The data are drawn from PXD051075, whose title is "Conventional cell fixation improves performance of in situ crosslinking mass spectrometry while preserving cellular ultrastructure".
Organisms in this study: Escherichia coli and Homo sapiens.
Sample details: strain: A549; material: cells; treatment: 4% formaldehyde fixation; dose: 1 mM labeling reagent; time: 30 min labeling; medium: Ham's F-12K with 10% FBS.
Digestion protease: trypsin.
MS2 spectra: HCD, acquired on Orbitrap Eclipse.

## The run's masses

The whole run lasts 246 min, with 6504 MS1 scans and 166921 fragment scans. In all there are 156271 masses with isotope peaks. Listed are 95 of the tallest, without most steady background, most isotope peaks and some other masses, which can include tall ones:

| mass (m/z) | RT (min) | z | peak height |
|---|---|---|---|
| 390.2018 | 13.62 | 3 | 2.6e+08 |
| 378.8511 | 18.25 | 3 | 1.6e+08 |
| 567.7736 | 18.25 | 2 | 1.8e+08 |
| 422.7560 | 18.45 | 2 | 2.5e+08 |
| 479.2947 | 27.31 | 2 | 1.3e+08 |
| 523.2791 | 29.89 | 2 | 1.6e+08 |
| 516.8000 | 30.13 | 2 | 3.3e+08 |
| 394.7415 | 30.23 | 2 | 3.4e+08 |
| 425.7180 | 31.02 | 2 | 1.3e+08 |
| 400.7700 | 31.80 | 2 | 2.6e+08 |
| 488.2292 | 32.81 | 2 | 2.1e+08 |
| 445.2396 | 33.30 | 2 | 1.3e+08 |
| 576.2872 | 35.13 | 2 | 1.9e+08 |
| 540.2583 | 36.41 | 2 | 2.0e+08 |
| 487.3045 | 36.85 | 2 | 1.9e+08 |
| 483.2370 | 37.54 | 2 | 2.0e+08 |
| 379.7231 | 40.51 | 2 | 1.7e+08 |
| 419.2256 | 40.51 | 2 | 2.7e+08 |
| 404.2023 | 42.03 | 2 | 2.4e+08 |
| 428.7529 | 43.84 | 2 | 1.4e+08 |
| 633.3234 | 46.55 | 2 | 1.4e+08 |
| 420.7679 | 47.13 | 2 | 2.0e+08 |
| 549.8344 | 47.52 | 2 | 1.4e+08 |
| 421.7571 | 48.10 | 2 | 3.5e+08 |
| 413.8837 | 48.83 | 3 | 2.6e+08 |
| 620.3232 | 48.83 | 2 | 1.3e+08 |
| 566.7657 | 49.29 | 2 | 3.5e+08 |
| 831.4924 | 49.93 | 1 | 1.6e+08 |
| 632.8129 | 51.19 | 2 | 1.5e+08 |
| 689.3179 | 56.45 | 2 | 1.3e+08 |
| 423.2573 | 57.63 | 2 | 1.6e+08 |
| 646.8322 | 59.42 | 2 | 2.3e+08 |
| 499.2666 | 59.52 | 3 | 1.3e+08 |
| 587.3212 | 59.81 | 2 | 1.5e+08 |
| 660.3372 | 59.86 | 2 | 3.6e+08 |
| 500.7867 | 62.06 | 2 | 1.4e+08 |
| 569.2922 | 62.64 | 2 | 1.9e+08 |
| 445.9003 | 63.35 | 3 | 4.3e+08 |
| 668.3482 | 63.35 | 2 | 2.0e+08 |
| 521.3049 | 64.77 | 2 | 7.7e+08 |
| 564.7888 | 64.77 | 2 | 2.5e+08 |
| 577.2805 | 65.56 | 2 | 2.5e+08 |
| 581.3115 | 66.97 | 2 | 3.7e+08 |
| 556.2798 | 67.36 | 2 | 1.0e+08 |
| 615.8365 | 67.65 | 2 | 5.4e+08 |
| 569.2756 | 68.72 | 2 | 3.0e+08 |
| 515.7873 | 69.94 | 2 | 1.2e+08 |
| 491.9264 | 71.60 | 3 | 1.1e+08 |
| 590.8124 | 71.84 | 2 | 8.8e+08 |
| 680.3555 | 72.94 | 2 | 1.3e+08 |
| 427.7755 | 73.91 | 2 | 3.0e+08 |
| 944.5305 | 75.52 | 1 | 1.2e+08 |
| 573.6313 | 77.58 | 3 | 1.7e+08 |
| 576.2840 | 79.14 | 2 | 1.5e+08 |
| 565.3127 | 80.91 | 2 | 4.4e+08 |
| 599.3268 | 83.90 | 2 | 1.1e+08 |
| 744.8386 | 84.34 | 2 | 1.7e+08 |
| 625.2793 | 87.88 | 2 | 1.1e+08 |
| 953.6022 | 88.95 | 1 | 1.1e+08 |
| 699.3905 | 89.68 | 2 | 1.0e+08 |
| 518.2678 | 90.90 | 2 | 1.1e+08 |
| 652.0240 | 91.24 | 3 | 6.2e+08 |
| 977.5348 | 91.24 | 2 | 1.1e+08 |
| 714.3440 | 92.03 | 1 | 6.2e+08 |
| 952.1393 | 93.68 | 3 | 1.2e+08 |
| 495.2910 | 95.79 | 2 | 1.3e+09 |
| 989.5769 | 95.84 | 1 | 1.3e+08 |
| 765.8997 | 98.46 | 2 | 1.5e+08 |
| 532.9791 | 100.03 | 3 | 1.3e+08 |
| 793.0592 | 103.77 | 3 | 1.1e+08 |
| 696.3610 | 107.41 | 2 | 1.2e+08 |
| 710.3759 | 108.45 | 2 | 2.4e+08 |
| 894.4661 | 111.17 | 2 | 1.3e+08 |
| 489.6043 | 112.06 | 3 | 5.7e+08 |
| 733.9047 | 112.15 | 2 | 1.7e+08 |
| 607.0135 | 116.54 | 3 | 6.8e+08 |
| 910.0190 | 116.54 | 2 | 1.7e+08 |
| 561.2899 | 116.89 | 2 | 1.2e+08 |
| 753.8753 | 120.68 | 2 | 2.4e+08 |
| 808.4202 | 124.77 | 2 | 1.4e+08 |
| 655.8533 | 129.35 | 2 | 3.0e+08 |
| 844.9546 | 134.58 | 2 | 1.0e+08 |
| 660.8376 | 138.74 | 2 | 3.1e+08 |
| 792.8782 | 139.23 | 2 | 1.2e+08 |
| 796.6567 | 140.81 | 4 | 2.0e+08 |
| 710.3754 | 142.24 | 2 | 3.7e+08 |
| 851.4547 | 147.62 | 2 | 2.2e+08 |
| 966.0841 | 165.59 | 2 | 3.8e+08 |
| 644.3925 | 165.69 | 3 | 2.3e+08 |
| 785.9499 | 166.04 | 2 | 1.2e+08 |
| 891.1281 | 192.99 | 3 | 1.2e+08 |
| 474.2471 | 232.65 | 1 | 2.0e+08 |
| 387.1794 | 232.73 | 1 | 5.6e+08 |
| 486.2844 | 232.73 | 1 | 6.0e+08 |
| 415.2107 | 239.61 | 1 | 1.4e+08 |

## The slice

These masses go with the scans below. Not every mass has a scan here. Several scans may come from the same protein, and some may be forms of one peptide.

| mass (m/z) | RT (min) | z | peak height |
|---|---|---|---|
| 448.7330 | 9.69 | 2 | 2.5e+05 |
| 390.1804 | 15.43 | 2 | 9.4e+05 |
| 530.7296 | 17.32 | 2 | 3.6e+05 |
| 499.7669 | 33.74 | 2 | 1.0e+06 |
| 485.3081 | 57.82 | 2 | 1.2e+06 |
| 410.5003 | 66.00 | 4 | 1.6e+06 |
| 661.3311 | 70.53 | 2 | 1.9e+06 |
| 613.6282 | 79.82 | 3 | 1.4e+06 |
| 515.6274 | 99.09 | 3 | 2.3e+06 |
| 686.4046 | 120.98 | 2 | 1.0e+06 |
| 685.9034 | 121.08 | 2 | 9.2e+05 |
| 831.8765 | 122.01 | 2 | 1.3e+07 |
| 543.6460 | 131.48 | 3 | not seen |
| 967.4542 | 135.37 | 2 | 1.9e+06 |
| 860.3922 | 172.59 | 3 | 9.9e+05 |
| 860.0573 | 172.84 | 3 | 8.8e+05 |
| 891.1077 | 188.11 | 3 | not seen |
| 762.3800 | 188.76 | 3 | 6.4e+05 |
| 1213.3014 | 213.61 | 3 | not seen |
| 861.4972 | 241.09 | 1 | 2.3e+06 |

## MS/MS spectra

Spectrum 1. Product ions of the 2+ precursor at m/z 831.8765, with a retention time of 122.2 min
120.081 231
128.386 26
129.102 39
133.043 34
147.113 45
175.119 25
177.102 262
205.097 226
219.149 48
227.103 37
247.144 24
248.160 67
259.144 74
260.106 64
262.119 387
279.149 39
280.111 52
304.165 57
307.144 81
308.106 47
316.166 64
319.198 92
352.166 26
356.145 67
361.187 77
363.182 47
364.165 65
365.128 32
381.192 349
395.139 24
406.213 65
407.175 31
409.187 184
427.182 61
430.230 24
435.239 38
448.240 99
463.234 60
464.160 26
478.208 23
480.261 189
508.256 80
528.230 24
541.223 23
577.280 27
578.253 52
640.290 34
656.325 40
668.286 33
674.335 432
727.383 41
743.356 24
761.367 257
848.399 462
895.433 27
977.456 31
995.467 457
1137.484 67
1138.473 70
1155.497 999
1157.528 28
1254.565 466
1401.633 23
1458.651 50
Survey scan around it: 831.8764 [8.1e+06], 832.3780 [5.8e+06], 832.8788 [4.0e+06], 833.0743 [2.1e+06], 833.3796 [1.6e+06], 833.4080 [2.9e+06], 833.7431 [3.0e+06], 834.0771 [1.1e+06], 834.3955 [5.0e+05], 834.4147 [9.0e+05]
Proposed sequence: GFGFVC(+57.02)FSSPEEATK (99%)
Fragment annotation:
120.081 231 F immonium
128.386 26 unassigned
129.102 39 y1-H2O
133.043 34 C(cam) immonium
147.113 45 y1
175.119 25 unassigned
177.102 262 a2
205.097 226 b2
219.149 48 int(FV-CO)
227.103 37 int(PE)
247.144 24 int(FV)
248.160 67 y2
259.144 74 unassigned
260.106 64 int(VC(+57.02))
262.119 387 b3
279.149 39 unassigned
280.111 52 int(C(+57.02)F-CO)
304.165 57 int(GFV)
307.144 81 unassigned
308.106 47 int(C(+57.02)F)
316.166 64 unassigned
319.198 92 y3
352.166 26 int(FGF)
356.145 67 int(PEE)
361.187 77 unassigned
363.182 47 unassigned
364.165 65 unassigned
365.128 32 unassigned
381.192 349 a4
395.139 24 int(C(+57.02)FS)
406.213 65 unassigned
407.175 31 int(FVC(+57.02))
409.187 184 b4
427.182 61 int(PEEA)
430.230 24 y4-H2O
435.239 38 unassigned
448.240 99 y4
463.234 60 unassigned
464.160 26 unassigned
478.208 23 unassigned
480.261 189 a5
508.256 80 b5
528.230 24 int(PEEAT)
541.223 23 unassigned
577.280 27 y5
578.253 52 y10++
640.290 34 a6
656.325 40 y6-H2O
668.286 33 b6
674.335 432 y6
727.383 41 unassigned
743.356 24 y7-H2O
761.367 257 y7
848.399 462 y8
895.433 27 unassigned
977.456 31 y9-H2O
995.467 457 y9
1137.484 67 y10-H2O
1138.473 70 y10-NH3
1155.497 999 y10
1157.528 28 unassigned
1254.565 466 y11
1401.633 23 y12
1458.651 50 y13

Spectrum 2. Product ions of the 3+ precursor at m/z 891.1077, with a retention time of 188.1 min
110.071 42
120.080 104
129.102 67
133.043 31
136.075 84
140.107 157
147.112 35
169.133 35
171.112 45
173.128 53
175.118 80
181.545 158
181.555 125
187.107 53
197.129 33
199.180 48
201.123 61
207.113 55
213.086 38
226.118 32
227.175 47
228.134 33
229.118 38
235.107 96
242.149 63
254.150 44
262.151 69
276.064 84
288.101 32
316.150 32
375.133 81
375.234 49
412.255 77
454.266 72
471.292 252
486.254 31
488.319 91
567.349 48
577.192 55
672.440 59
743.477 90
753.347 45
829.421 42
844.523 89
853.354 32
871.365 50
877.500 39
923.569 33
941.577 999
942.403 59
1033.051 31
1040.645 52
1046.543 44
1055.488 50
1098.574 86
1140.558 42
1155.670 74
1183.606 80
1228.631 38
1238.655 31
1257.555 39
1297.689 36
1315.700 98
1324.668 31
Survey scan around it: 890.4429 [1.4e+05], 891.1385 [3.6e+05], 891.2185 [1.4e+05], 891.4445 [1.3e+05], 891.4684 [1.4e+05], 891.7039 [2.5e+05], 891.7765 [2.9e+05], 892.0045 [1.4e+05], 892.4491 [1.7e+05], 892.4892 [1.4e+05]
Proposed sequence: MSSFGDFVALSDVC(+57.02)DVPTAK(+56.03)IISR (90%)
Fragment annotation:
110.071 42 unassigned
120.080 104 F immonium
129.102 67 unassigned
133.043 31 C(cam) immonium
136.075 84 unassigned
140.107 157 unassigned
147.112 35 unassigned
169.133 35 int(VP-CO)
171.112 45 int(VA)
173.128 53 int(LS-CO)
175.118 80 y1
181.545 158 unassigned
181.555 125 unassigned
187.107 53 unassigned
197.129 33 int(VP)
199.180 48 int(II-CO)
201.123 61 int(LS)
207.113 55 int(SF-CO)
213.086 38 unassigned
226.118 32 unassigned
227.175 47 int(II)
228.134 33 unassigned
229.118 38 unassigned
235.107 96 int(SF)
242.149 63 unassigned
254.150 44 unassigned
262.151 69 y2
276.064 84 int(C(+57.02)D)
288.101 32 b3-H2O
316.150 32 int(LSD)
375.133 81 int(DVC(+57.02))
375.234 49 y3
412.255 77 unassigned
454.266 72 int(PTAK(+56.03))
471.292 252 y8++
486.254 31 unassigned
488.319 91 y4
567.349 48 int(PTAK(+56.03)I)
577.192 55 unassigned
672.440 59 y5
743.477 90 y6
753.347 45 unassigned
829.421 42 unassigned
844.523 89 y7
853.354 32 b8-H2O
871.365 50 b8
877.500 39 unassigned
923.569 33 y8-H2O
941.577 999 y8
942.403 59 b9
1033.051 31 unassigned
1040.645 52 y9
1046.543 44 unassigned
1055.488 50 b10
1098.574 86 unassigned
1140.558 42 unassigned
1155.670 74 y10
1183.606 80 y21++
1228.631 38 unassigned
1238.655 31 unassigned
1257.555 39 b12
1297.689 36 y11-H2O
1315.700 98 y11
1324.668 31 unassigned

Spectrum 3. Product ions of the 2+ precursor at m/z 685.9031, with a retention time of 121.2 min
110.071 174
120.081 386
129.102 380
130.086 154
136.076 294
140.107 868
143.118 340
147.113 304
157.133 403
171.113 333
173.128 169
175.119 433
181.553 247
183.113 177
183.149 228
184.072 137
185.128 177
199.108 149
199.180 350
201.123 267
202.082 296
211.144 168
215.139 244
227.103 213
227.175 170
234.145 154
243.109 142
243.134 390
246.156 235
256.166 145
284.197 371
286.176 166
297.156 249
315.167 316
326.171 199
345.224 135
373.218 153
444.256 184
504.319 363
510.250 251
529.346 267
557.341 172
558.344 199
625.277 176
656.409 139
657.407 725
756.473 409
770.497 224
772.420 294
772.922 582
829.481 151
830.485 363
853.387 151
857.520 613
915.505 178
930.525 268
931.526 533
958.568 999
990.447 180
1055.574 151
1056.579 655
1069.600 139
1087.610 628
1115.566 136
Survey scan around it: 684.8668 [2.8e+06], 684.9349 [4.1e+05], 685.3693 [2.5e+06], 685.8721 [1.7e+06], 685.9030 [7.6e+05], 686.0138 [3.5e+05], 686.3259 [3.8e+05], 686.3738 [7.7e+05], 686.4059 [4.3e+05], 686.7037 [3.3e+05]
Proposed sequence: GLLETTVQK(+56.03)VAR (90%)
Fragment annotation:
110.071 174 unassigned
120.081 386 unassigned
129.102 380 unassigned
130.086 154 unassigned
136.076 294 unassigned
140.107 868 unassigned
143.118 340 a2
147.113 304 unassigned
157.133 403 unassigned
171.113 333 b2
173.128 169 unassigned
175.119 433 y1
181.553 247 unassigned
183.113 177 unassigned
183.149 228 unassigned
184.072 137 unassigned
185.128 177 unassigned
199.108 149 unassigned
199.180 350 unassigned
201.123 267 unassigned
202.082 296 unassigned
211.144 168 unassigned
215.139 244 unassigned
227.103 213 unassigned
227.175 170 unassigned
234.145 154 unassigned
243.109 142 unassigned
243.134 390 unassigned
246.156 235 y2
256.166 145 unassigned
284.197 371 b3
286.176 166 unassigned
297.156 249 unassigned
315.167 316 unassigned
326.171 199 unassigned
345.224 135 y3
373.218 153 unassigned
444.256 184 unassigned
504.319 363 unassigned
510.250 251 unassigned
529.346 267 y4
557.341 172 unassigned
558.344 199 unassigned
625.277 176 unassigned
656.409 139 unassigned
657.407 725 y5
756.473 409 y6
770.497 224 unassigned
772.420 294 unassigned
772.922 582 unassigned
829.481 151 unassigned
830.485 363 unassigned
853.387 151 unassigned
857.520 613 y7
915.505 178 unassigned
930.525 268 unassigned
931.526 533 unassigned
958.568 999 y8
990.447 180 unassigned
1055.574 151 unassigned
1056.579 655 unassigned
1069.600 139 y9-H2O
1087.610 628 y9
1115.566 136 unassigned

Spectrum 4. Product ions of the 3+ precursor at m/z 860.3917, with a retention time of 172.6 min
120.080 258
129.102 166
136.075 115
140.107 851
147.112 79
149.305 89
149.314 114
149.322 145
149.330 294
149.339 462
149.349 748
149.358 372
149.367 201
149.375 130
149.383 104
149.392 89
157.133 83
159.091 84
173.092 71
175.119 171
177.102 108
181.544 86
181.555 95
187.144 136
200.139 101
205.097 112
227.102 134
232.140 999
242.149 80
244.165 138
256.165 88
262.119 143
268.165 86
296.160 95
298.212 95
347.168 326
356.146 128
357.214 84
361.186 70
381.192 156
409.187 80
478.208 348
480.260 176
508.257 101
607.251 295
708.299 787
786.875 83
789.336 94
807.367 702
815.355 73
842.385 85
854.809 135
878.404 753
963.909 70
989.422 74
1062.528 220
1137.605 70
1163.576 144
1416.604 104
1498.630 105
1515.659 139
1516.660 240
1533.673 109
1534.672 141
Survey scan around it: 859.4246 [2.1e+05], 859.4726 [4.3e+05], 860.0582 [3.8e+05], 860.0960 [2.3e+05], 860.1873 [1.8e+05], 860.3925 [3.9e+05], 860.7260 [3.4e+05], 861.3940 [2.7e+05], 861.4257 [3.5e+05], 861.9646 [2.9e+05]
Proposed sequence: GFGFVC(+57.02)FSSPEEATK(+42.01)AVTEM(+15.99)NGR (40%)
Fragment annotation:
120.080 258 F immonium
129.102 166 unassigned
136.075 115 unassigned
140.107 851 unassigned
147.112 79 unassigned
149.305 89 unassigned
149.314 114 unassigned
149.322 145 unassigned
149.330 294 unassigned
149.339 462 unassigned
149.349 748 unassigned
149.358 372 unassigned
149.367 201 unassigned
149.375 130 unassigned
149.383 104 unassigned
149.392 89 unassigned
157.133 83 unassigned
159.091 84 unassigned
173.092 71 unassigned
175.119 171 y1
177.102 108 a2
181.544 86 unassigned
181.555 95 unassigned
187.144 136 unassigned
200.139 101 unassigned
205.097 112 b2
227.102 134 unassigned
232.140 999 y2
242.149 80 unassigned
244.165 138 unassigned
256.165 88 unassigned
262.119 143 b3
268.165 86 unassigned
296.160 95 unassigned
298.212 95 unassigned
347.168 326 unassigned
356.146 128 unassigned
357.214 84 unassigned
361.186 70 unassigned
381.192 156 a4
409.187 80 b4
478.208 348 unassigned
480.260 176 a5
508.257 101 b5
607.251 295 unassigned
708.299 787 unassigned
786.875 83 y14-H2O++
789.336 94 unassigned
807.367 702 unassigned
815.355 73 b7
842.385 85 unassigned
854.809 135 unassigned
878.404 753 unassigned
963.909 70 unassigned
989.422 74 b9
1062.528 220 unassigned
1137.605 70 unassigned
1163.576 144 unassigned
1416.604 104 unassigned
1498.630 105 b14-H2O
1515.659 139 unassigned
1516.660 240 unassigned
1533.673 109 unassigned
1534.672 141 unassigned

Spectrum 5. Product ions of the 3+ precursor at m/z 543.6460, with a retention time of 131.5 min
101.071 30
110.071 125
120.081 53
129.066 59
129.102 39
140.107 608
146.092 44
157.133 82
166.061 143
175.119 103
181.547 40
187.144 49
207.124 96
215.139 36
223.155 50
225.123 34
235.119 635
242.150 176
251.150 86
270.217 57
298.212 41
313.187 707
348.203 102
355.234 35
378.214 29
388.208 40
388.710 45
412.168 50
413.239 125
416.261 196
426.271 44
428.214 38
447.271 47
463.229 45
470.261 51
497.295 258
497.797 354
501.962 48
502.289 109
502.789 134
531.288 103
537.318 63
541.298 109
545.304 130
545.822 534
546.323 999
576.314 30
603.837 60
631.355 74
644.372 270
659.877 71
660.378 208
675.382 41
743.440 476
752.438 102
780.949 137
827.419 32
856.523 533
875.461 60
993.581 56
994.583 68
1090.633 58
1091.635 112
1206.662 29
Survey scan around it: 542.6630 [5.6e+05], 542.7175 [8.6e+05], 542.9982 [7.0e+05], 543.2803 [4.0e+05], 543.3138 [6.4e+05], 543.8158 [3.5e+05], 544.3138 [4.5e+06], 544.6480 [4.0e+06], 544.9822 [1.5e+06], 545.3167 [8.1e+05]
Proposed sequence: no reliable match

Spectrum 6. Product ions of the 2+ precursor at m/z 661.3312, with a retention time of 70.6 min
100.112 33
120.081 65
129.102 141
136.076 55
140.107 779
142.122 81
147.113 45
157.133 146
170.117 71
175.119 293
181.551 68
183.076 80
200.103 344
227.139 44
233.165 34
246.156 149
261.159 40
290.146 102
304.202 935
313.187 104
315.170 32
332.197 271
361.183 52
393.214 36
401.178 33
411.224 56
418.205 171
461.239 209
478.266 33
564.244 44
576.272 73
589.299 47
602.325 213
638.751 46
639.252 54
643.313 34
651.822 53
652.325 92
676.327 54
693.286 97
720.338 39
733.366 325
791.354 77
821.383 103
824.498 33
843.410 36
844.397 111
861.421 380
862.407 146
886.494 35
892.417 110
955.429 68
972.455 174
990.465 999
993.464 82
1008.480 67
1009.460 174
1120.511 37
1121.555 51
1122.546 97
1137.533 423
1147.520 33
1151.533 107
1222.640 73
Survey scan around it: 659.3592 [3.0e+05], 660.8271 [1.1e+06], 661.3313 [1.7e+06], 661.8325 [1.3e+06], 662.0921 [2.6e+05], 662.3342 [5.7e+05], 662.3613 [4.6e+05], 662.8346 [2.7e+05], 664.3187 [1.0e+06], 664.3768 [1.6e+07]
Proposed sequence: K(+56.03)FEQMK(+56.03)QDR (90%)
Fragment annotation:
100.112 33 unassigned
120.081 65 F immonium
129.102 141 unassigned
136.076 55 unassigned
140.107 779 unassigned
142.122 81 unassigned
147.113 45 unassigned
157.133 146 a1
170.117 71 unassigned
175.119 293 y1
181.551 68 unassigned
183.076 80 unassigned
200.103 344 unassigned
227.139 44 unassigned
233.165 34 unassigned
246.156 149 unassigned
261.159 40 unassigned
290.146 102 y2
304.202 935 a2
313.187 104 int(K(+56.03)Q)
315.170 32 b2-NH3
332.197 271 b2
361.183 52 unassigned
393.214 36 unassigned
401.178 33 y3-NH3
411.224 56 unassigned
418.205 171 y3
461.239 209 b3
478.266 33 unassigned
564.244 44 unassigned
576.272 73 unassigned
589.299 47 b4
602.325 213 y4
638.751 46 unassigned
639.252 54 unassigned
643.313 34 unassigned
651.822 53 unassigned
652.325 92 precursor-H2O++
676.327 54 unassigned
693.286 97 unassigned
720.338 39 b5
733.366 325 y5
791.354 77 unassigned
821.383 103 unassigned
824.498 33 unassigned
843.410 36 y6-H2O
844.397 111 y6-NH3
861.421 380 y6
862.407 146 unassigned
886.494 35 unassigned
892.417 110 unassigned
955.429 68 unassigned
972.455 174 y7-H2O
990.465 999 y7
993.464 82 unassigned
1008.480 67 unassigned
1009.460 174 unassigned
1120.511 37 y8-NH3
1121.555 51 unassigned
1122.546 97 unassigned
1137.533 423 y8
1147.520 33 unassigned
1151.533 107 unassigned
1222.640 73 unassigned

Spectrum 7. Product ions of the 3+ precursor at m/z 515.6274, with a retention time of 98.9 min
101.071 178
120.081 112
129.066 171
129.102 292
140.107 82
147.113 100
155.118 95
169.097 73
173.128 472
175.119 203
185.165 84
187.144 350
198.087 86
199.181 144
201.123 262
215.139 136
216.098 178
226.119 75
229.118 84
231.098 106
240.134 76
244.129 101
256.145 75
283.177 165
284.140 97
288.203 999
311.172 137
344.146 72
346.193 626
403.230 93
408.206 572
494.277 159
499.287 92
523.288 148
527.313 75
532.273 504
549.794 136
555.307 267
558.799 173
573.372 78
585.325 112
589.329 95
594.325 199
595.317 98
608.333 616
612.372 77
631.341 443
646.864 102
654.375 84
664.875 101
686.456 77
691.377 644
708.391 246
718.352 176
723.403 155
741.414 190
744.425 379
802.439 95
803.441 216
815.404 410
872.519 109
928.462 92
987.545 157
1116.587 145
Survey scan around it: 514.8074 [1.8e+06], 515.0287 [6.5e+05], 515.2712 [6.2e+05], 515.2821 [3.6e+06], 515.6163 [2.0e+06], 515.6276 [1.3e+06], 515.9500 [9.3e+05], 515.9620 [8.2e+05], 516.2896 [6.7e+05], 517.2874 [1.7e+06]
Proposed sequence: ELKEALGIPAAASFK (90%)
Fragment annotation:
101.071 178 unassigned
120.081 112 F immonium
129.066 171 unassigned
129.102 292 y1-H2O
140.107 82 unassigned
147.113 100 y1
155.118 95 unassigned
169.097 73 unassigned
173.128 472 unassigned
175.119 203 unassigned
185.165 84 unassigned
187.144 350 unassigned
198.087 86 unassigned
199.181 144 unassigned
201.123 262 unassigned
215.139 136 a2
216.098 178 unassigned
226.119 75 unassigned
229.118 84 unassigned
231.098 106 unassigned
240.134 76 unassigned
244.129 101 unassigned
256.145 75 unassigned
283.177 165 unassigned
284.140 97 unassigned
288.203 999 unassigned
311.172 137 unassigned
344.146 72 unassigned
346.193 626 y7++
403.230 93 unassigned
408.206 572 unassigned
494.277 159 unassigned
499.287 92 unassigned
523.288 148 y5
527.313 75 unassigned
532.273 504 unassigned
549.794 136 unassigned
555.307 267 unassigned
558.799 173 unassigned
573.372 78 unassigned
585.325 112 unassigned
589.329 95 unassigned
594.325 199 y6
595.317 98 unassigned
608.333 616 unassigned
612.372 77 unassigned
631.341 443 unassigned
646.864 102 unassigned
654.375 84 unassigned
664.875 101 unassigned
686.456 77 unassigned
691.377 644 y7
708.391 246 unassigned
718.352 176 unassigned
723.403 155 b7-H2O
741.414 190 b7
744.425 379 unassigned
802.439 95 unassigned
803.441 216 unassigned
815.404 410 unassigned
872.519 109 unassigned
928.462 92 unassigned
987.545 157 unassigned
1116.587 145 unassigned

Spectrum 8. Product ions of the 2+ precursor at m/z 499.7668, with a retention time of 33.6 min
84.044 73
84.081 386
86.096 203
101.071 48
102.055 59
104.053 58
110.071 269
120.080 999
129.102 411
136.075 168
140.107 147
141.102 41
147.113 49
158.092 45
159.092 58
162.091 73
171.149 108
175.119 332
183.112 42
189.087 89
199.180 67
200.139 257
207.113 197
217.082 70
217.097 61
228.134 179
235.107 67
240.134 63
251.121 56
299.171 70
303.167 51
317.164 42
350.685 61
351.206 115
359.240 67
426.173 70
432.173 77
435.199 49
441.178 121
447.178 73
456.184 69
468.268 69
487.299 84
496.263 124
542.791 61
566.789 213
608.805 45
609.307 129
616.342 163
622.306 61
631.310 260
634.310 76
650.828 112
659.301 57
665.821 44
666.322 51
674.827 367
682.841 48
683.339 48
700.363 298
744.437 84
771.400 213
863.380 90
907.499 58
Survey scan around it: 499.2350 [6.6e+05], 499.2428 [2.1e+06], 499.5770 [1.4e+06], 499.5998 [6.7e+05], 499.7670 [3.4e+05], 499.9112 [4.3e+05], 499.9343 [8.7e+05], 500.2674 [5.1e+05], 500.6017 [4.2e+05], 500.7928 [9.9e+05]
Proposed sequence: NLAPDEK(+56.03)R (90%)
Fragment annotation:
84.044 73 E-H2O immonium
84.081 386 unassigned
86.096 203 L/I immonium
101.071 48 unassigned
102.055 59 E immonium
104.053 58 unassigned
110.071 269 unassigned
120.080 999 unassigned
129.102 411 unassigned
136.075 168 unassigned
140.107 147 unassigned
141.102 41 unassigned
147.113 49 unassigned
158.092 45 y1-NH3
159.092 58 unassigned
162.091 73 unassigned
171.149 108 unassigned
175.119 332 y1
183.112 42 unassigned
189.087 89 unassigned
199.180 67 unassigned
200.139 257 a2
207.113 197 unassigned
217.082 70 unassigned
217.097 61 unassigned
228.134 179 b2
235.107 67 unassigned
240.134 63 unassigned
251.121 56 unassigned
299.171 70 b3
303.167 51 unassigned
317.164 42 unassigned
350.685 61 y5++
351.206 115 unassigned
359.240 67 y2
426.173 70 unassigned
432.173 77 unassigned
435.199 49 unassigned
441.178 121 unassigned
447.178 73 unassigned
456.184 69 unassigned
468.268 69 unassigned
487.299 84 unassigned
496.263 124 unassigned
542.791 61 unassigned
566.789 213 unassigned
608.805 45 unassigned
609.307 129 unassigned
616.342 163 unassigned
622.306 61 unassigned
631.310 260 unassigned
634.310 76 unassigned
650.828 112 unassigned
659.301 57 unassigned
665.821 44 unassigned
666.322 51 unassigned
674.827 367 unassigned
682.841 48 unassigned
683.339 48 y5-NH3
700.363 298 y5
744.437 84 unassigned
771.400 213 y6
863.380 90 unassigned
907.499 58 unassigned

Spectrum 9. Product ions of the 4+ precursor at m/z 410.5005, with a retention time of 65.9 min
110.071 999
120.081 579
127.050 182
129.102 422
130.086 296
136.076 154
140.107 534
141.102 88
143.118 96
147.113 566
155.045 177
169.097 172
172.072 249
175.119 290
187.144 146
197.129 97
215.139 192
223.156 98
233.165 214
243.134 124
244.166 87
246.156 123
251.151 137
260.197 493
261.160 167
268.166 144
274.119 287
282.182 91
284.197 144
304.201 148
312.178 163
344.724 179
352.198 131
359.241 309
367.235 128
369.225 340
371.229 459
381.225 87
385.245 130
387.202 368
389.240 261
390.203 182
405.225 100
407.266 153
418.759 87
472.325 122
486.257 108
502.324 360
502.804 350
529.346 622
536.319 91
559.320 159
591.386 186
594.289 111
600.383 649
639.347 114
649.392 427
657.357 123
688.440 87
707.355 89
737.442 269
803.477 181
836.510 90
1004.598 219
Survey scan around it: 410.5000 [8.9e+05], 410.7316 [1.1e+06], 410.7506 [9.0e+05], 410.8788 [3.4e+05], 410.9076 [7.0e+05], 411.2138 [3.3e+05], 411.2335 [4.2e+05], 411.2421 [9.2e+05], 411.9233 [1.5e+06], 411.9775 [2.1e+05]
Proposed sequence: VK(+56.03)TLHPAVHAGILAR (85%)
Fragment annotation:
110.071 999 H immonium
120.081 579 unassigned
127.050 182 unassigned
129.102 422 unassigned
130.086 296 unassigned
136.076 154 unassigned
140.107 534 unassigned
141.102 88 unassigned
143.118 96 unassigned
147.113 566 unassigned
155.045 177 unassigned
169.097 172 unassigned
172.072 249 unassigned
175.119 290 y1
187.144 146 unassigned
197.129 97 unassigned
215.139 192 unassigned
223.156 98 unassigned
233.165 214 unassigned
243.134 124 unassigned
244.166 87 unassigned
246.156 123 y2
251.151 137 unassigned
260.197 493 unassigned
261.160 167 unassigned
268.166 144 int(PAV)
274.119 287 unassigned
282.182 91 unassigned
284.197 144 b2
304.201 148 unassigned
312.178 163 unassigned
344.724 179 unassigned
352.198 131 int(TLH)
359.241 309 y3
367.235 128 b3-H2O
369.225 340 y7++
371.229 459 unassigned
381.225 87 y11+++
385.245 130 b3
387.202 368 unassigned
389.240 261 unassigned
390.203 182 unassigned
405.225 100 int(HPAV)
407.266 153 unassigned
418.759 87 y8++
472.325 122 y4
486.257 108 unassigned
502.324 360 unassigned
502.804 350 y10++
529.346 622 y5
536.319 91 int(K(+56.03)TLH)
559.320 159 unassigned
591.386 186 unassigned
594.289 111 unassigned
600.383 649 y6
639.347 114 unassigned
649.392 427 unassigned
657.357 123 unassigned
688.440 87 unassigned
707.355 89 unassigned
737.442 269 y7
803.477 181 b7
836.510 90 y8
1004.598 219 y10

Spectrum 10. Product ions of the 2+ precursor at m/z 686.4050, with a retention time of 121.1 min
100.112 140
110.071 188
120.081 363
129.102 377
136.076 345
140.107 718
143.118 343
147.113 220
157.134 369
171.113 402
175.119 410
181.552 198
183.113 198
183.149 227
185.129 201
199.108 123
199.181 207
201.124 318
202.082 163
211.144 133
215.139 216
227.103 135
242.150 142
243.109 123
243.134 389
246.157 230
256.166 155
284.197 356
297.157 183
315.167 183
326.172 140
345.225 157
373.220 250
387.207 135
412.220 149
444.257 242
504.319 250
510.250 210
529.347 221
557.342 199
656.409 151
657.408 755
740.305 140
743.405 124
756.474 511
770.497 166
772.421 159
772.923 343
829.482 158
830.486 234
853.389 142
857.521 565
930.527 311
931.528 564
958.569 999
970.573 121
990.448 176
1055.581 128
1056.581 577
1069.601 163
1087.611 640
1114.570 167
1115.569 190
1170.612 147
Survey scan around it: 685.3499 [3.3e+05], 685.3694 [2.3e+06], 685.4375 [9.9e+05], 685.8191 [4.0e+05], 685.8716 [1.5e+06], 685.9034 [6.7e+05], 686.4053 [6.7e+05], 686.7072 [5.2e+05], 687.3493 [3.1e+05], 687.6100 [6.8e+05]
Proposed sequence: GLLETTVQK(+56.03)VAR via the M+1 peak (90%)
Fragment annotation:
100.112 140 unassigned
110.071 188 unassigned
120.081 363 unassigned
129.102 377 unassigned
136.076 345 unassigned
140.107 718 unassigned
143.118 343 a2
147.113 220 unassigned
157.134 369 unassigned
171.113 402 b2
175.119 410 y1
181.552 198 unassigned
183.113 198 unassigned
183.149 227 unassigned
185.129 201 unassigned
199.108 123 unassigned
199.181 207 unassigned
201.124 318 unassigned
202.082 163 unassigned
211.144 133 unassigned
215.139 216 unassigned
227.103 135 unassigned
242.150 142 unassigned
243.109 123 unassigned
243.134 389 unassigned
246.157 230 y2
256.166 155 unassigned
284.197 356 b3
297.157 183 unassigned
315.167 183 unassigned
326.172 140 unassigned
345.225 157 y3
373.220 250 unassigned
387.207 135 unassigned
412.220 149 unassigned
444.257 242 unassigned
504.319 250 unassigned
510.250 210 unassigned
529.347 221 y4
557.342 199 unassigned
656.409 151 unassigned
657.408 755 y5
740.305 140 unassigned
743.405 124 unassigned
756.474 511 y6
770.497 166 unassigned
772.421 159 unassigned
772.923 343 unassigned
829.482 158 unassigned
830.486 234 unassigned
853.389 142 unassigned
857.521 565 y7
930.527 311 unassigned
931.528 564 unassigned
958.569 999 y8
970.573 121 unassigned
990.448 176 unassigned
1055.581 128 unassigned
1056.581 577 unassigned
1069.601 163 y9-H2O
1087.611 640 y9
1114.570 167 unassigned
1115.569 190 unassigned
1170.612 147 unassigned

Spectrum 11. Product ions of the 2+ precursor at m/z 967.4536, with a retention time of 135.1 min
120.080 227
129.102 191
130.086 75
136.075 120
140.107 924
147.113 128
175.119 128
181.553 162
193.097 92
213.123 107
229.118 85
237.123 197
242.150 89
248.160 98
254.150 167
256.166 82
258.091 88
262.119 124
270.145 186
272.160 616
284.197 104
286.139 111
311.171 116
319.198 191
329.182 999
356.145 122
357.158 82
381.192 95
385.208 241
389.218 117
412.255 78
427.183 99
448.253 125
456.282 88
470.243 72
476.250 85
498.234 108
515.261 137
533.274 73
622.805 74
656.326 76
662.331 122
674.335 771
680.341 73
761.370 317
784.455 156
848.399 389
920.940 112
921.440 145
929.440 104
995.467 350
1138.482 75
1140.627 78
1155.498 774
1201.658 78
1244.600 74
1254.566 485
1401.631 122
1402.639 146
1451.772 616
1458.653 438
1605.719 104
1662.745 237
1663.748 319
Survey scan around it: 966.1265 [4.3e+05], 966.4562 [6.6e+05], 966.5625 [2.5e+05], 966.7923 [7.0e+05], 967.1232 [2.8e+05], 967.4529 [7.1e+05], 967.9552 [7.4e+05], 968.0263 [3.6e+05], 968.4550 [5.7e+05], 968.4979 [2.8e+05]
Against scan 1, the neutral mass is about 271.15 Da heavier. The peaks in common include that scan's y6, y7, y8, y9, y10, y11, y12 and y13. Shifted by that mass: scan 1's b2 to 476.250 (b4 here), b3 to 533.274 (b5 here), b4 to 680.341 (b6 here).
Proposed sequence: SK(+56.03)GFGFVC(+57.02)FSSPEEATK (90%)
Fragment annotation:
120.080 227 F immonium
129.102 191 y1-H2O
130.086 75 y1-NH3
136.075 120 unassigned
140.107 924 unassigned
147.113 128 y1
175.119 128 unassigned
181.553 162 unassigned
193.097 92 unassigned
213.123 107 unassigned
229.118 85 unassigned
237.123 197 unassigned
242.150 89 int(K(+56.03)G)
248.160 98 y2
254.150 167 b2-H2O
256.166 82 unassigned
258.091 88 unassigned
262.119 124 int(GFG)
270.145 186 unassigned
272.160 616 b2
284.197 104 unassigned
286.139 111 unassigned
311.171 116 b3-H2O
319.198 191 y3
329.182 999 b3
356.145 122 int(PEE)
357.158 82 unassigned
381.192 95 unassigned
385.208 241 unassigned
389.218 117 int(K(+56.03)GF)
412.255 78 unassigned
427.183 99 int(PEEA)
448.253 125 a4
456.282 88 unassigned
470.243 72 unassigned
476.250 85 b4
498.234 108 y9++
515.261 137 b5-H2O
533.274 73 b5
622.805 74 unassigned
656.326 76 y6-H2O
662.331 122 b6-H2O
674.335 771 y6
680.341 73 b6
761.370 317 y7
784.455 156 unassigned
848.399 389 y8
920.940 112 unassigned
921.440 145 unassigned
929.440 104 unassigned
995.467 350 y9
1138.482 75 unassigned
1140.627 78 unassigned
1155.498 774 y10
1201.658 78 unassigned
1244.600 74 unassigned
1254.566 485 y11
1401.631 122 y12
1402.639 146 y12 13C
1451.772 616 unassigned
1458.653 438 y13
1605.719 104 y14
1662.745 237 y15
1663.748 319 y15 13C

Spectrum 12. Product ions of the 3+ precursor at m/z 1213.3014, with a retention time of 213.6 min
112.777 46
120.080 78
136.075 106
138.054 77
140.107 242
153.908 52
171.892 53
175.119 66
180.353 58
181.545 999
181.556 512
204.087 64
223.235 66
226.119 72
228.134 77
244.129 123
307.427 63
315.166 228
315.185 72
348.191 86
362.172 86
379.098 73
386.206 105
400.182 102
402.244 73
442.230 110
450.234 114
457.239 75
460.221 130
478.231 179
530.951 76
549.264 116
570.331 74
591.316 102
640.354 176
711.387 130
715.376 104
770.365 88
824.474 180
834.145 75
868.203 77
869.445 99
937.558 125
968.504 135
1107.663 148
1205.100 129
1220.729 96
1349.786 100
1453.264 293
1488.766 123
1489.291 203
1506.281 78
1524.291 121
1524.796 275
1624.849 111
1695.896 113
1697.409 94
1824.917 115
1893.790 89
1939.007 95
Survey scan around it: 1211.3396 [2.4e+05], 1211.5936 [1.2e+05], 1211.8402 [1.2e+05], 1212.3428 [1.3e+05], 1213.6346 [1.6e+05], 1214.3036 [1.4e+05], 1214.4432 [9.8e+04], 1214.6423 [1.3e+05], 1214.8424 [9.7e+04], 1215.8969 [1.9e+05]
Proposed sequence: SGVAYIAAPSGSAADK(+56.03)VVIEAC(+57.02)DELGIILAHTNLR (80%)
Fragment annotation:
112.777 46 unassigned
120.080 78 unassigned
136.075 106 Y immonium
138.054 77 unassigned
140.107 242 unassigned
153.908 52 unassigned
171.892 53 unassigned
175.119 66 y1
180.353 58 unassigned
181.545 999 unassigned
181.556 512 unassigned
204.087 64 unassigned
223.235 66 unassigned
226.119 72 b3-H2O
228.134 77 int(GVA)
244.129 123 b3
307.427 63 unassigned
315.166 228 b4
315.185 72 unassigned
348.191 86 int(AYI)
362.172 86 unassigned
379.098 73 unassigned
386.206 105 unassigned
400.182 102 int(PSGSA)
402.244 73 y3
442.230 110 int(AADK(+56.03))
450.234 114 a5
457.239 75 unassigned
460.221 130 b5-H2O
478.231 179 b5
530.951 76 unassigned
549.264 116 unassigned
570.331 74 unassigned
591.316 102 b6
640.354 176 y5
711.387 130 y6
715.376 104 b8-H2O
770.365 88 unassigned
824.474 180 y7
834.145 75 unassigned
868.203 77 unassigned
869.445 99 unassigned
937.558 125 y8
968.504 135 unassigned
1107.663 148 y10
1205.100 129 unassigned
1220.729 96 y11
1349.786 100 y12
1453.264 293 y27++
1488.766 123 y28++
1489.291 203 unassigned
1506.281 78 unassigned
1524.291 121 y29++
1524.796 275 y29++ 13C
1624.849 111 y14
1695.896 113 y15
1697.409 94 unassigned
1824.917 115 y16
1893.790 89 unassigned
1939.007 95 unassigned

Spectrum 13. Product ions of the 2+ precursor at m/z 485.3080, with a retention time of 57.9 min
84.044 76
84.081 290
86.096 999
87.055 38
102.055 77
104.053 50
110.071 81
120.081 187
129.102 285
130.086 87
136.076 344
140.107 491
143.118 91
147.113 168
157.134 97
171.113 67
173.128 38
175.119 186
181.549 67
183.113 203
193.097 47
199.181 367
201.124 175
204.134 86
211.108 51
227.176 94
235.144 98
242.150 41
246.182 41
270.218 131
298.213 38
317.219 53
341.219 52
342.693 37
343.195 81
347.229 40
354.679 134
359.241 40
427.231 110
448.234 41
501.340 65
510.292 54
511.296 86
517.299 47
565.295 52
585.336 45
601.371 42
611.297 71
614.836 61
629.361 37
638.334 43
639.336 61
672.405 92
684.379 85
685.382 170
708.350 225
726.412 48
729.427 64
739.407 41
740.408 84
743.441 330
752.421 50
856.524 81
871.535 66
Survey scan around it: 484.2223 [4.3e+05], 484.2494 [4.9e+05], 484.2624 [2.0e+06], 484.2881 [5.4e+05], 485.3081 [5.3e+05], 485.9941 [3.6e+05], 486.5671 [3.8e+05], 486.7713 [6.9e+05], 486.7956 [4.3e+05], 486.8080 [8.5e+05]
Proposed sequence: LLNQK(+56.03)LGK (90%)
Fragment annotation:
84.044 76 Q-NH3 immonium
84.081 290 K-NH3 immonium
86.096 999 L/I immonium
87.055 38 N immonium
102.055 77 unassigned
104.053 50 unassigned
110.071 81 unassigned
120.081 187 unassigned
129.102 285 y1-H2O
130.086 87 y1-NH3
136.076 344 unassigned
140.107 491 unassigned
143.118 91 unassigned
147.113 168 y1
157.134 97 unassigned
171.113 67 unassigned
173.128 38 unassigned
175.119 186 unassigned
181.549 67 unassigned
183.113 203 unassigned
193.097 47 unassigned
199.181 367 a2
201.124 175 unassigned
204.134 86 y2
211.108 51 unassigned
227.176 94 b2
235.144 98 unassigned
242.150 41 unassigned
246.182 41 unassigned
270.218 131 unassigned
298.213 38 unassigned
317.219 53 y3
341.219 52 b3
342.693 37 unassigned
343.195 81 unassigned
347.229 40 unassigned
354.679 134 unassigned
359.241 40 unassigned
427.231 110 int(NQK(+56.03))
448.234 41 unassigned
501.340 65 y4
510.292 54 unassigned
511.296 86 unassigned
517.299 47 unassigned
565.295 52 unassigned
585.336 45 unassigned
601.371 42 unassigned
611.297 71 unassigned
614.836 61 unassigned
629.361 37 unassigned
638.334 43 unassigned
639.336 61 unassigned
672.405 92 unassigned
684.379 85 unassigned
685.382 170 unassigned
708.350 225 unassigned
726.412 48 y6-NH3
729.427 64 unassigned
739.407 41 unassigned
740.408 84 unassigned
743.441 330 y6
752.421 50 unassigned
856.524 81 y7
871.535 66 unassigned

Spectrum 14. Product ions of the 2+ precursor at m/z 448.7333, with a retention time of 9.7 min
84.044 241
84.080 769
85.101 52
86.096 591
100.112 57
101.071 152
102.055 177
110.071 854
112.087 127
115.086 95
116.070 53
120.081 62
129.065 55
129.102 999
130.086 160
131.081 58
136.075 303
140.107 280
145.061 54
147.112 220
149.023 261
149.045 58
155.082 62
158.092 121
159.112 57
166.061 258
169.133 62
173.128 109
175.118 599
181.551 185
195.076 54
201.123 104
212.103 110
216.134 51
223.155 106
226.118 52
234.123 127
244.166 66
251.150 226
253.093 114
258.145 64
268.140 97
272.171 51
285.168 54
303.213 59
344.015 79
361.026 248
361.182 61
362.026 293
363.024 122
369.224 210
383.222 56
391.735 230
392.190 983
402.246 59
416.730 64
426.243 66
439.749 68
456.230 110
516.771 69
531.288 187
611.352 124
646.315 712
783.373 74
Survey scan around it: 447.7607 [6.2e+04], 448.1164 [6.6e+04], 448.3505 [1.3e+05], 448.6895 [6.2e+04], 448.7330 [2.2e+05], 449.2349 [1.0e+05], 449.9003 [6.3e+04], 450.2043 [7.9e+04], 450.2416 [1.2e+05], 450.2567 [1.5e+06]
Proposed sequence: IHDENLR (98%)
Fragment annotation:
84.044 241 E-H2O immonium
84.080 769 unassigned
85.101 52 unassigned
86.096 591 L/I immonium
100.112 57 unassigned
101.071 152 unassigned
102.055 177 E immonium
110.071 854 H immonium
112.087 127 R-NH3 immonium
115.086 95 unassigned
116.070 53 unassigned
120.081 62 unassigned
129.065 55 unassigned
129.102 999 unassigned
130.086 160 unassigned
131.081 58 unassigned
136.075 303 unassigned
140.107 280 unassigned
145.061 54 unassigned
147.112 220 unassigned
149.023 261 unassigned
149.045 58 unassigned
155.082 62 unassigned
158.092 121 y1-NH3
159.112 57 unassigned
166.061 258 unassigned
169.133 62 unassigned
173.128 109 unassigned
175.118 599 y1
181.551 185 unassigned
195.076 54 unassigned
201.123 104 unassigned
212.103 110 unassigned
216.134 51 unassigned
223.155 106 a2
226.118 52 unassigned
234.123 127 unassigned
244.166 66 unassigned
251.150 226 b2
253.093 114 unassigned
258.145 64 unassigned
268.140 97 unassigned
272.171 51 unassigned
285.168 54 unassigned
303.213 59 unassigned
344.015 79 unassigned
361.026 248 unassigned
361.182 61 unassigned
362.026 293 unassigned
363.024 122 unassigned
369.224 210 unassigned
383.222 56 unassigned
391.735 230 unassigned
392.190 983 y6++
402.246 59 y3
416.730 64 unassigned
426.243 66 unassigned
439.749 68 unassigned
456.230 110 unassigned
516.771 69 unassigned
531.288 187 y4
611.352 124 unassigned
646.315 712 y5
783.373 74 y6

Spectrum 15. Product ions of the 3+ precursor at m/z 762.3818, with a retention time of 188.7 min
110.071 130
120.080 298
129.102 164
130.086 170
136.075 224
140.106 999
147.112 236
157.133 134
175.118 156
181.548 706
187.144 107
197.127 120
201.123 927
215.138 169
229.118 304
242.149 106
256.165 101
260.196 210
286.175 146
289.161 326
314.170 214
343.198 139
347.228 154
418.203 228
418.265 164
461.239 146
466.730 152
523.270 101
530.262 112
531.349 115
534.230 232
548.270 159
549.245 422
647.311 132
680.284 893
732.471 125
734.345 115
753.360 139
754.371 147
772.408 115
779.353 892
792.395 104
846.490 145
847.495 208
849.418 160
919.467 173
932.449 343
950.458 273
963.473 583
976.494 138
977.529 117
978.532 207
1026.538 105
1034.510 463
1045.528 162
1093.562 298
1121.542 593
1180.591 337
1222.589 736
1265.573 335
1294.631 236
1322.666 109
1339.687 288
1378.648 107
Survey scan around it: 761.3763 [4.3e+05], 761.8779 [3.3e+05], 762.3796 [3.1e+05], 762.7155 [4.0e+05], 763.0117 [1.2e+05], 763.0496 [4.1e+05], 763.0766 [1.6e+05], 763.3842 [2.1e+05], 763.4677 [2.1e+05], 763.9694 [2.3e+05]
Proposed sequence: K(+56.03)EFSPFGTITSAK(+56.03)VMMEGGR (70%); else (+56.03)-KEFSPFGTITSAK(+56.03)VMMEGGR (15%)
Fragment annotation, assuming the first:
110.071 130 unassigned
120.080 298 F immonium
129.102 164 unassigned
130.086 170 unassigned
136.075 224 unassigned
140.106 999 unassigned
147.112 236 unassigned
157.133 134 a1
175.118 156 y1
181.548 706 unassigned
187.144 107 int(TI-CO)
197.127 120 int(TI-H2O)
201.123 927 unassigned
215.138 169 int(TI)
229.118 304 unassigned
242.149 106 unassigned
256.165 101 int(AK(+56.03))
260.196 210 unassigned
286.175 146 a2
289.161 326 y3
314.170 214 b2
343.198 139 int(SAK(+56.03))
347.228 154 unassigned
418.203 228 y4
418.265 164 unassigned
461.239 146 b3
466.730 152 b8-H2O++
523.270 101 b9-H2O++
530.262 112 b4-H2O
531.349 115 unassigned
534.230 232 unassigned
548.270 159 b4
549.245 422 y5
647.311 132 unassigned
680.284 893 y6
732.471 125 unassigned
734.345 115 unassigned
753.360 139 unassigned
754.371 147 unassigned
772.408 115 unassigned
779.353 892 y7
792.395 104 b6
846.490 145 unassigned
847.495 208 unassigned
849.418 160 b7
919.467 173 unassigned
932.449 343 b8-H2O
950.458 273 b8
963.473 583 y8
976.494 138 unassigned
977.529 117 unassigned
978.532 207 unassigned
1026.538 105 unassigned
1034.510 463 y9
1045.528 162 b9-H2O
1093.562 298 unassigned
1121.542 593 y10
1180.591 337 unassigned
1222.589 736 y11
1265.573 335 unassigned
1294.631 236 unassigned
1322.666 109 b12
1339.687 288 unassigned
1378.648 107 unassigned

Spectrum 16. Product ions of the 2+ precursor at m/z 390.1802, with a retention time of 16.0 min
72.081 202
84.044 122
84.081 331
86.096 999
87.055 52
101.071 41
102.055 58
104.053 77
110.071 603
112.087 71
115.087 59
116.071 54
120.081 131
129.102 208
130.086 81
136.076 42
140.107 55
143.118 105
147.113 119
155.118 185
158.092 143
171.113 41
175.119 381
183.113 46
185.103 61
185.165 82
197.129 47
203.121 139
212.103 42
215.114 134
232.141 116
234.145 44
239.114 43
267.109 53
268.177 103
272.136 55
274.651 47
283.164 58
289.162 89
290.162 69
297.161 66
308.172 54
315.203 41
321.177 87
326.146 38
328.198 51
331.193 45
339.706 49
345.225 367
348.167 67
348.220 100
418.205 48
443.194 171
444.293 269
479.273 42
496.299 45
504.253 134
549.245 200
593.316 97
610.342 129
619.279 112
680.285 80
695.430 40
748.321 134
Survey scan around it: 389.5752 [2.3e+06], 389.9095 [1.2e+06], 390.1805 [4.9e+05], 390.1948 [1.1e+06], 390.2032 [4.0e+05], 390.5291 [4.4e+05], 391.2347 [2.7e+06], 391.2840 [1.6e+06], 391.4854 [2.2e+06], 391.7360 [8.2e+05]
Proposed sequence: VMMEGGR (99%)
Fragment annotation:
72.081 202 V immonium
84.044 122 E-H2O immonium
84.081 331 unassigned
86.096 999 unassigned
87.055 52 unassigned
101.071 41 unassigned
102.055 58 E immonium
104.053 77 M immonium
110.071 603 unassigned
112.087 71 R-NH3 immonium
115.087 59 unassigned
116.071 54 unassigned
120.081 131 unassigned
129.102 208 unassigned
130.086 81 unassigned
136.076 42 unassigned
140.107 55 unassigned
143.118 105 unassigned
147.113 119 unassigned
155.118 185 unassigned
158.092 143 y1-NH3
171.113 41 unassigned
175.119 381 y1
183.113 46 unassigned
185.103 61 unassigned
185.165 82 unassigned
197.129 47 unassigned
203.121 139 a2
212.103 42 unassigned
215.114 134 y2-NH3
232.141 116 y2
234.145 44 unassigned
239.114 43 unassigned
267.109 53 unassigned
268.177 103 unassigned
272.136 55 y3-NH3
274.651 47 unassigned
283.164 58 unassigned
289.162 89 y3
290.162 69 unassigned
297.161 66 unassigned
308.172 54 unassigned
315.203 41 unassigned
321.177 87 unassigned
326.146 38 unassigned
328.198 51 unassigned
331.193 45 unassigned
339.706 49 unassigned
345.225 367 unassigned
348.167 67 unassigned
348.220 100 unassigned
418.205 48 y4
443.194 171 unassigned
444.293 269 unassigned
479.273 42 unassigned
496.299 45 unassigned
504.253 134 unassigned
549.245 200 y5
593.316 97 unassigned
610.342 129 unassigned
619.279 112 unassigned
680.285 80 y6
695.430 40 unassigned
748.321 134 unassigned
Probably co-isolated: KRPNNLVIGR/3 at m/z 389.58, with y3 (345.225) | y4 (444.293) | b4 (496.299) | b5 (610.342)

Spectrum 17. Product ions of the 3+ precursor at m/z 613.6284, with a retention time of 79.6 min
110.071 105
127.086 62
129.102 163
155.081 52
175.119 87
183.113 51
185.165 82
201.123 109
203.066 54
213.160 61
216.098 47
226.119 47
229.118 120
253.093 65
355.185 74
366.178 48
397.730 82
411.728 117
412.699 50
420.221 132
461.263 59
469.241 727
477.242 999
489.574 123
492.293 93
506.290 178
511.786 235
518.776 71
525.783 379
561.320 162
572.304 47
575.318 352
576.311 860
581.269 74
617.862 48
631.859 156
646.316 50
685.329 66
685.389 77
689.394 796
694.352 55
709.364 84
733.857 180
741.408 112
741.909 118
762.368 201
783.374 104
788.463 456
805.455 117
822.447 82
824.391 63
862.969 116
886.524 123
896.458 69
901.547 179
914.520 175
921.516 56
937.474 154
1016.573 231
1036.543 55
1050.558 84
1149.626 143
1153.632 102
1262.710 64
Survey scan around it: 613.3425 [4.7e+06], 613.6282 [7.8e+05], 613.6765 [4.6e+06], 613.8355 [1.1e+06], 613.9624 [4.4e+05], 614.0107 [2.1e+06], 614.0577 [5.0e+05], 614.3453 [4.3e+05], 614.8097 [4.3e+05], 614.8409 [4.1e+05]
Proposed sequence: SDLGPC(+57.02)EK(+56.03)IHDENLR (40%)
Fragment annotation:
110.071 105 H immonium
127.086 62 unassigned
129.102 163 unassigned
155.081 52 unassigned
175.119 87 y1
183.113 51 unassigned
185.165 82 unassigned
201.123 109 unassigned
203.066 54 b2
213.160 61 unassigned
216.098 47 unassigned
226.119 47 unassigned
229.118 120 unassigned
253.093 65 unassigned
355.185 74 unassigned
366.178 48 unassigned
397.730 82 unassigned
411.728 117 unassigned
412.699 50 unassigned
420.221 132 unassigned
461.263 59 unassigned
469.241 727 unassigned
477.242 999 unassigned
489.574 123 unassigned
492.293 93 unassigned
506.290 178 unassigned
511.786 235 unassigned
518.776 71 unassigned
525.783 379 unassigned
561.320 162 unassigned
572.304 47 unassigned
575.318 352 unassigned
576.311 860 unassigned
581.269 74 unassigned
617.862 48 unassigned
631.859 156 unassigned
646.316 50 y5
685.329 66 y10++
685.389 77 unassigned
689.394 796 unassigned
694.352 55 unassigned
709.364 84 unassigned
733.857 180 y11++
741.408 112 unassigned
741.909 118 unassigned
762.368 201 y12++
783.374 104 y6
788.463 456 unassigned
805.455 117 unassigned
822.447 82 unassigned
824.391 63 unassigned
862.969 116 unassigned
886.524 123 unassigned
896.458 69 y7
901.547 179 unassigned
914.520 175 unassigned
921.516 56 unassigned
937.474 154 unassigned
1016.573 231 unassigned
1036.543 55 unassigned
1050.558 84 unassigned
1149.626 143 unassigned
1153.632 102 unassigned
1262.710 64 unassigned

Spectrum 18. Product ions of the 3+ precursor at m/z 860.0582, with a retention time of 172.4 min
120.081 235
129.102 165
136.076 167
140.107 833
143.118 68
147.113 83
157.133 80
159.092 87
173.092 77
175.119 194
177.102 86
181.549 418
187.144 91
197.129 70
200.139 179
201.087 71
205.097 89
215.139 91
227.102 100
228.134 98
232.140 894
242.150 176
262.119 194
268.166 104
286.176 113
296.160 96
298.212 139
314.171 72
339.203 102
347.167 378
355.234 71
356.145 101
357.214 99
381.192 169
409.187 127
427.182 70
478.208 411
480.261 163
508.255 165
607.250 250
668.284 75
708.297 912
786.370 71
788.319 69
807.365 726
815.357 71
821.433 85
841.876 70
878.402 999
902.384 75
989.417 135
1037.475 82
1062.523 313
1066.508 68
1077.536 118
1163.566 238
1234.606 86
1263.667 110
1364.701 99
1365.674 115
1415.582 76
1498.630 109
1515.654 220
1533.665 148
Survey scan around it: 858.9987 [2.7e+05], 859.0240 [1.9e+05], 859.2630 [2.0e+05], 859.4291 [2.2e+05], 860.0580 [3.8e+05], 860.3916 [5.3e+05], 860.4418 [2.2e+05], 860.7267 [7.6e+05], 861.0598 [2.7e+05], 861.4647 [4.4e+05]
Against scan 1, the neutral mass is about 915.41 Da heavier. Shared peaks include that scan's b2, b3, b4, b5 and b6.
Proposed sequence: GFGFVC(+57.02)FSSPEEATK(+57.02)AVTEMNGR (60%); else GFGFVC(+57.02)FSSPEEATKAVTEM(+57.02)NGR (10%); else GFGFVC(+57.02)FSSPEEATKAVTE(+57.02)MNGR (5%)
Fragment annotation, assuming the first:
120.081 235 F immonium
129.102 165 unassigned
136.076 167 unassigned
140.107 833 unassigned
143.118 68 unassigned
147.113 83 unassigned
157.133 80 unassigned
159.092 87 unassigned
173.092 77 unassigned
175.119 194 y1
177.102 86 a2
181.549 418 unassigned
187.144 91 unassigned
197.129 70 unassigned
200.139 179 unassigned
201.087 71 unassigned
205.097 89 b2
215.139 91 unassigned
227.102 100 unassigned
228.134 98 unassigned
232.140 894 y2
242.150 176 unassigned
262.119 194 b3
268.166 104 unassigned
286.176 113 unassigned
296.160 96 unassigned
298.212 139 unassigned
314.171 72 unassigned
339.203 102 unassigned
347.167 378 unassigned
355.234 71 unassigned
356.145 101 int(PEE)
357.214 99 unassigned
381.192 169 a4
409.187 127 b4
427.182 70 int(PEEA)
478.208 411 unassigned
480.261 163 a5
508.255 165 b5
607.250 250 unassigned
668.284 75 b6
708.297 912 unassigned
786.370 71 y14-H2O++
788.319 69 unassigned
807.365 726 unassigned
815.357 71 b7
821.433 85 unassigned
841.876 70 unassigned
878.402 999 unassigned
902.384 75 b8
989.417 135 b9
1037.475 82 unassigned
1062.523 313 unassigned
1066.508 68 unassigned
1077.536 118 unassigned
1163.566 238 unassigned
1234.606 86 unassigned
1263.667 110 unassigned
1364.701 99 unassigned
1365.674 115 unassigned
1415.582 76 b13
1498.630 109 b14-H2O
1515.654 220 unassigned
1533.665 148 unassigned

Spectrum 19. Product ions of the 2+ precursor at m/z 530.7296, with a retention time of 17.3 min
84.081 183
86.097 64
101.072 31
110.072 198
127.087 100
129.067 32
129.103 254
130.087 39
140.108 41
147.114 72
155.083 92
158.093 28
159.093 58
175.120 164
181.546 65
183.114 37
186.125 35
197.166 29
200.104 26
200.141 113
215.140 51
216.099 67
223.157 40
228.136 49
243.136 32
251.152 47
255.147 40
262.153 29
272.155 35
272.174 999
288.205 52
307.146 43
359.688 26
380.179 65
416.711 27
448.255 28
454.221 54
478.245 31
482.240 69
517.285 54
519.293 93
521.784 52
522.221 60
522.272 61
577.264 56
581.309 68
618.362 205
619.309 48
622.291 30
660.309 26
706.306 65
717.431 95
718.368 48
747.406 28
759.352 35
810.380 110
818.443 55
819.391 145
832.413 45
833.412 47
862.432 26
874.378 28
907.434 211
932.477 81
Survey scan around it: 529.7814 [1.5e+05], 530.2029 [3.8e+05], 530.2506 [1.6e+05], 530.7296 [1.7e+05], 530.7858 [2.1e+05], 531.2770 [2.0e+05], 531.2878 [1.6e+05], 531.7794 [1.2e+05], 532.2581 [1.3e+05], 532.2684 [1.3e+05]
Proposed sequence: WDHESVC(+57.02)K (90%)
Fragment annotation:
84.081 183 K-NH3 immonium
86.097 64 unassigned
101.072 31 unassigned
110.072 198 H immonium
127.087 100 unassigned
129.067 32 unassigned
129.103 254 y1-H2O
130.087 39 y1-NH3
140.108 41 unassigned
147.114 72 y1
155.083 92 unassigned
158.093 28 unassigned
159.093 58 W immonium
175.120 164 unassigned
181.546 65 unassigned
183.114 37 unassigned
186.125 35 unassigned
197.166 29 unassigned
200.104 26 unassigned
200.141 113 unassigned
215.140 51 unassigned
216.099 67 unassigned
223.157 40 unassigned
228.136 49 unassigned
243.136 32 unassigned
251.152 47 unassigned
255.147 40 unassigned
262.153 29 unassigned
272.155 35 unassigned
272.174 999 unassigned
288.205 52 unassigned
307.146 43 y2
359.688 26 unassigned
380.179 65 y6++
416.711 27 unassigned
448.255 28 unassigned
454.221 54 unassigned
478.245 31 unassigned
482.240 69 unassigned
517.285 54 unassigned
519.293 93 unassigned
521.784 52 unassigned
522.221 60 precursor-NH3++
522.272 61 unassigned
577.264 56 unassigned
581.309 68 unassigned
618.362 205 unassigned
619.309 48 unassigned
622.291 30 y5
660.309 26 unassigned
706.306 65 unassigned
717.431 95 unassigned
718.368 48 unassigned
747.406 28 unassigned
759.352 35 y6
810.380 110 unassigned
818.443 55 unassigned
819.391 145 unassigned
832.413 45 unassigned
833.412 47 unassigned
862.432 26 unassigned
874.378 28 y7
907.434 211 unassigned
932.477 81 unassigned
Probably co-isolated: NLNHVSYGR/2 at m/z 530.27, with y1 (175.120) | b2 (228.136) | y4 (482.240) | y5 (581.309) | y6 (718.368) | y7 (832.413)

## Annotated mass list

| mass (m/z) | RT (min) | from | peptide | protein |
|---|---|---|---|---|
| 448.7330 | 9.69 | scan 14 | IHDENLR | LUC7L3 |
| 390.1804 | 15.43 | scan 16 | VMMEGGR | PABPC1 (or a close relative) |
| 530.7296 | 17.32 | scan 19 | WDHESVC(+57.02)K | LUC7L3 |
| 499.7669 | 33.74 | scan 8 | NLAPDEK(+56.03)R | LUC7L3 |
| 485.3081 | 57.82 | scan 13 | LLNQK(+56.03)LGK | SART1 |
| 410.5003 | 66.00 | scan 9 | VK(+56.03)TLHPAVHAGILAR | ATIC |
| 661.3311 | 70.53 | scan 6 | K(+56.03)FEQMK(+56.03)QDR | PABPC1 |
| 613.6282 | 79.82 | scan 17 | SDLGPC(+57.02)EK(+56.03)IHDENLR (only a guess) | LUC7L3, if the peptide is right |
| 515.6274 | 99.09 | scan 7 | ELKEALGIPAAASFK | ATIC |
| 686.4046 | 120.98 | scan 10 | GLLETTVQK(+56.03)VAR via the M+1 peak | SART1 |
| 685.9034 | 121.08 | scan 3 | GLLETTVQK(+56.03)VAR | SART1 |
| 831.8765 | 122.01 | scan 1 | GFGFVC(+57.02)FSSPEEATK | PABPC1 (or a close relative) |
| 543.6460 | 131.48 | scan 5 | not assigned | - |
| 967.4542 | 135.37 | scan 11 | SK(+56.03)GFGFVC(+57.02)FSSPEEATK | PABPC1 (or a close relative) |
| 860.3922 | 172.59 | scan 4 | GFGFVC(+57.02)FSSPEEATK(+42.01)AVTEM(+15.99)NGR (only a guess) | PABPC1 (or a close relative), if the peptide is right |
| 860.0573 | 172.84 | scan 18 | GFGFVC(+57.02)FSSPEEATK(+57.02)AVTEMNGR (uncertain) | PABPC1 (or a close relative), if the peptide is right |
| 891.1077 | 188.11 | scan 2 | MSSFGDFVALSDVC(+57.02)DVPTAK(+56.03)IISR | ATIC |
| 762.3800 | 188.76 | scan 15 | K(+56.03)EFSPFGTITSAK(+56.03)VMMEGGR (site uncertain) | PABPC1 |
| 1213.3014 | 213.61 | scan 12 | SGVAYIAAPSGSAADK(+56.03)VVIEAC(+57.02)DELGIILAHTNLR (uncertain) | ATIC, if the peptide is right |
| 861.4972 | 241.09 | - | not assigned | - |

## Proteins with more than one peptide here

- Scans 1, 6, 11, 15 and 16: 5 peptides of Polyadenylate-binding protein 1 (PABPC1, P11940). These scans cover residues 279-287 and 312-348 of its 636 residues. 3 of the peptides could also come from a close relative. Scans 4 and 18 may belong here too.
- Scans 2, 7 and 9: 3 peptides of Bifunctional purine biosynthesis protein ATIC (ATIC, P31939). These scans cover residues 65-79, 252-266 and 312-335 of its 592 residues. Scan 12 may belong here too.
- Scans 3, 10 and 13: 2 peptides of U4/U6.U5 tri-snRNP-associated protein 1 (SART1, O43290). These scans cover residues 179-186 and 649-660 of its 800 residues.
- Scans 8, 14 and 19: 3 peptides of Luc7-like protein 3 (LUC7L3, O95232). These scans cover residues 17-24, 29-36 and 61-67 of its 432 residues. Scan 17 may belong here too.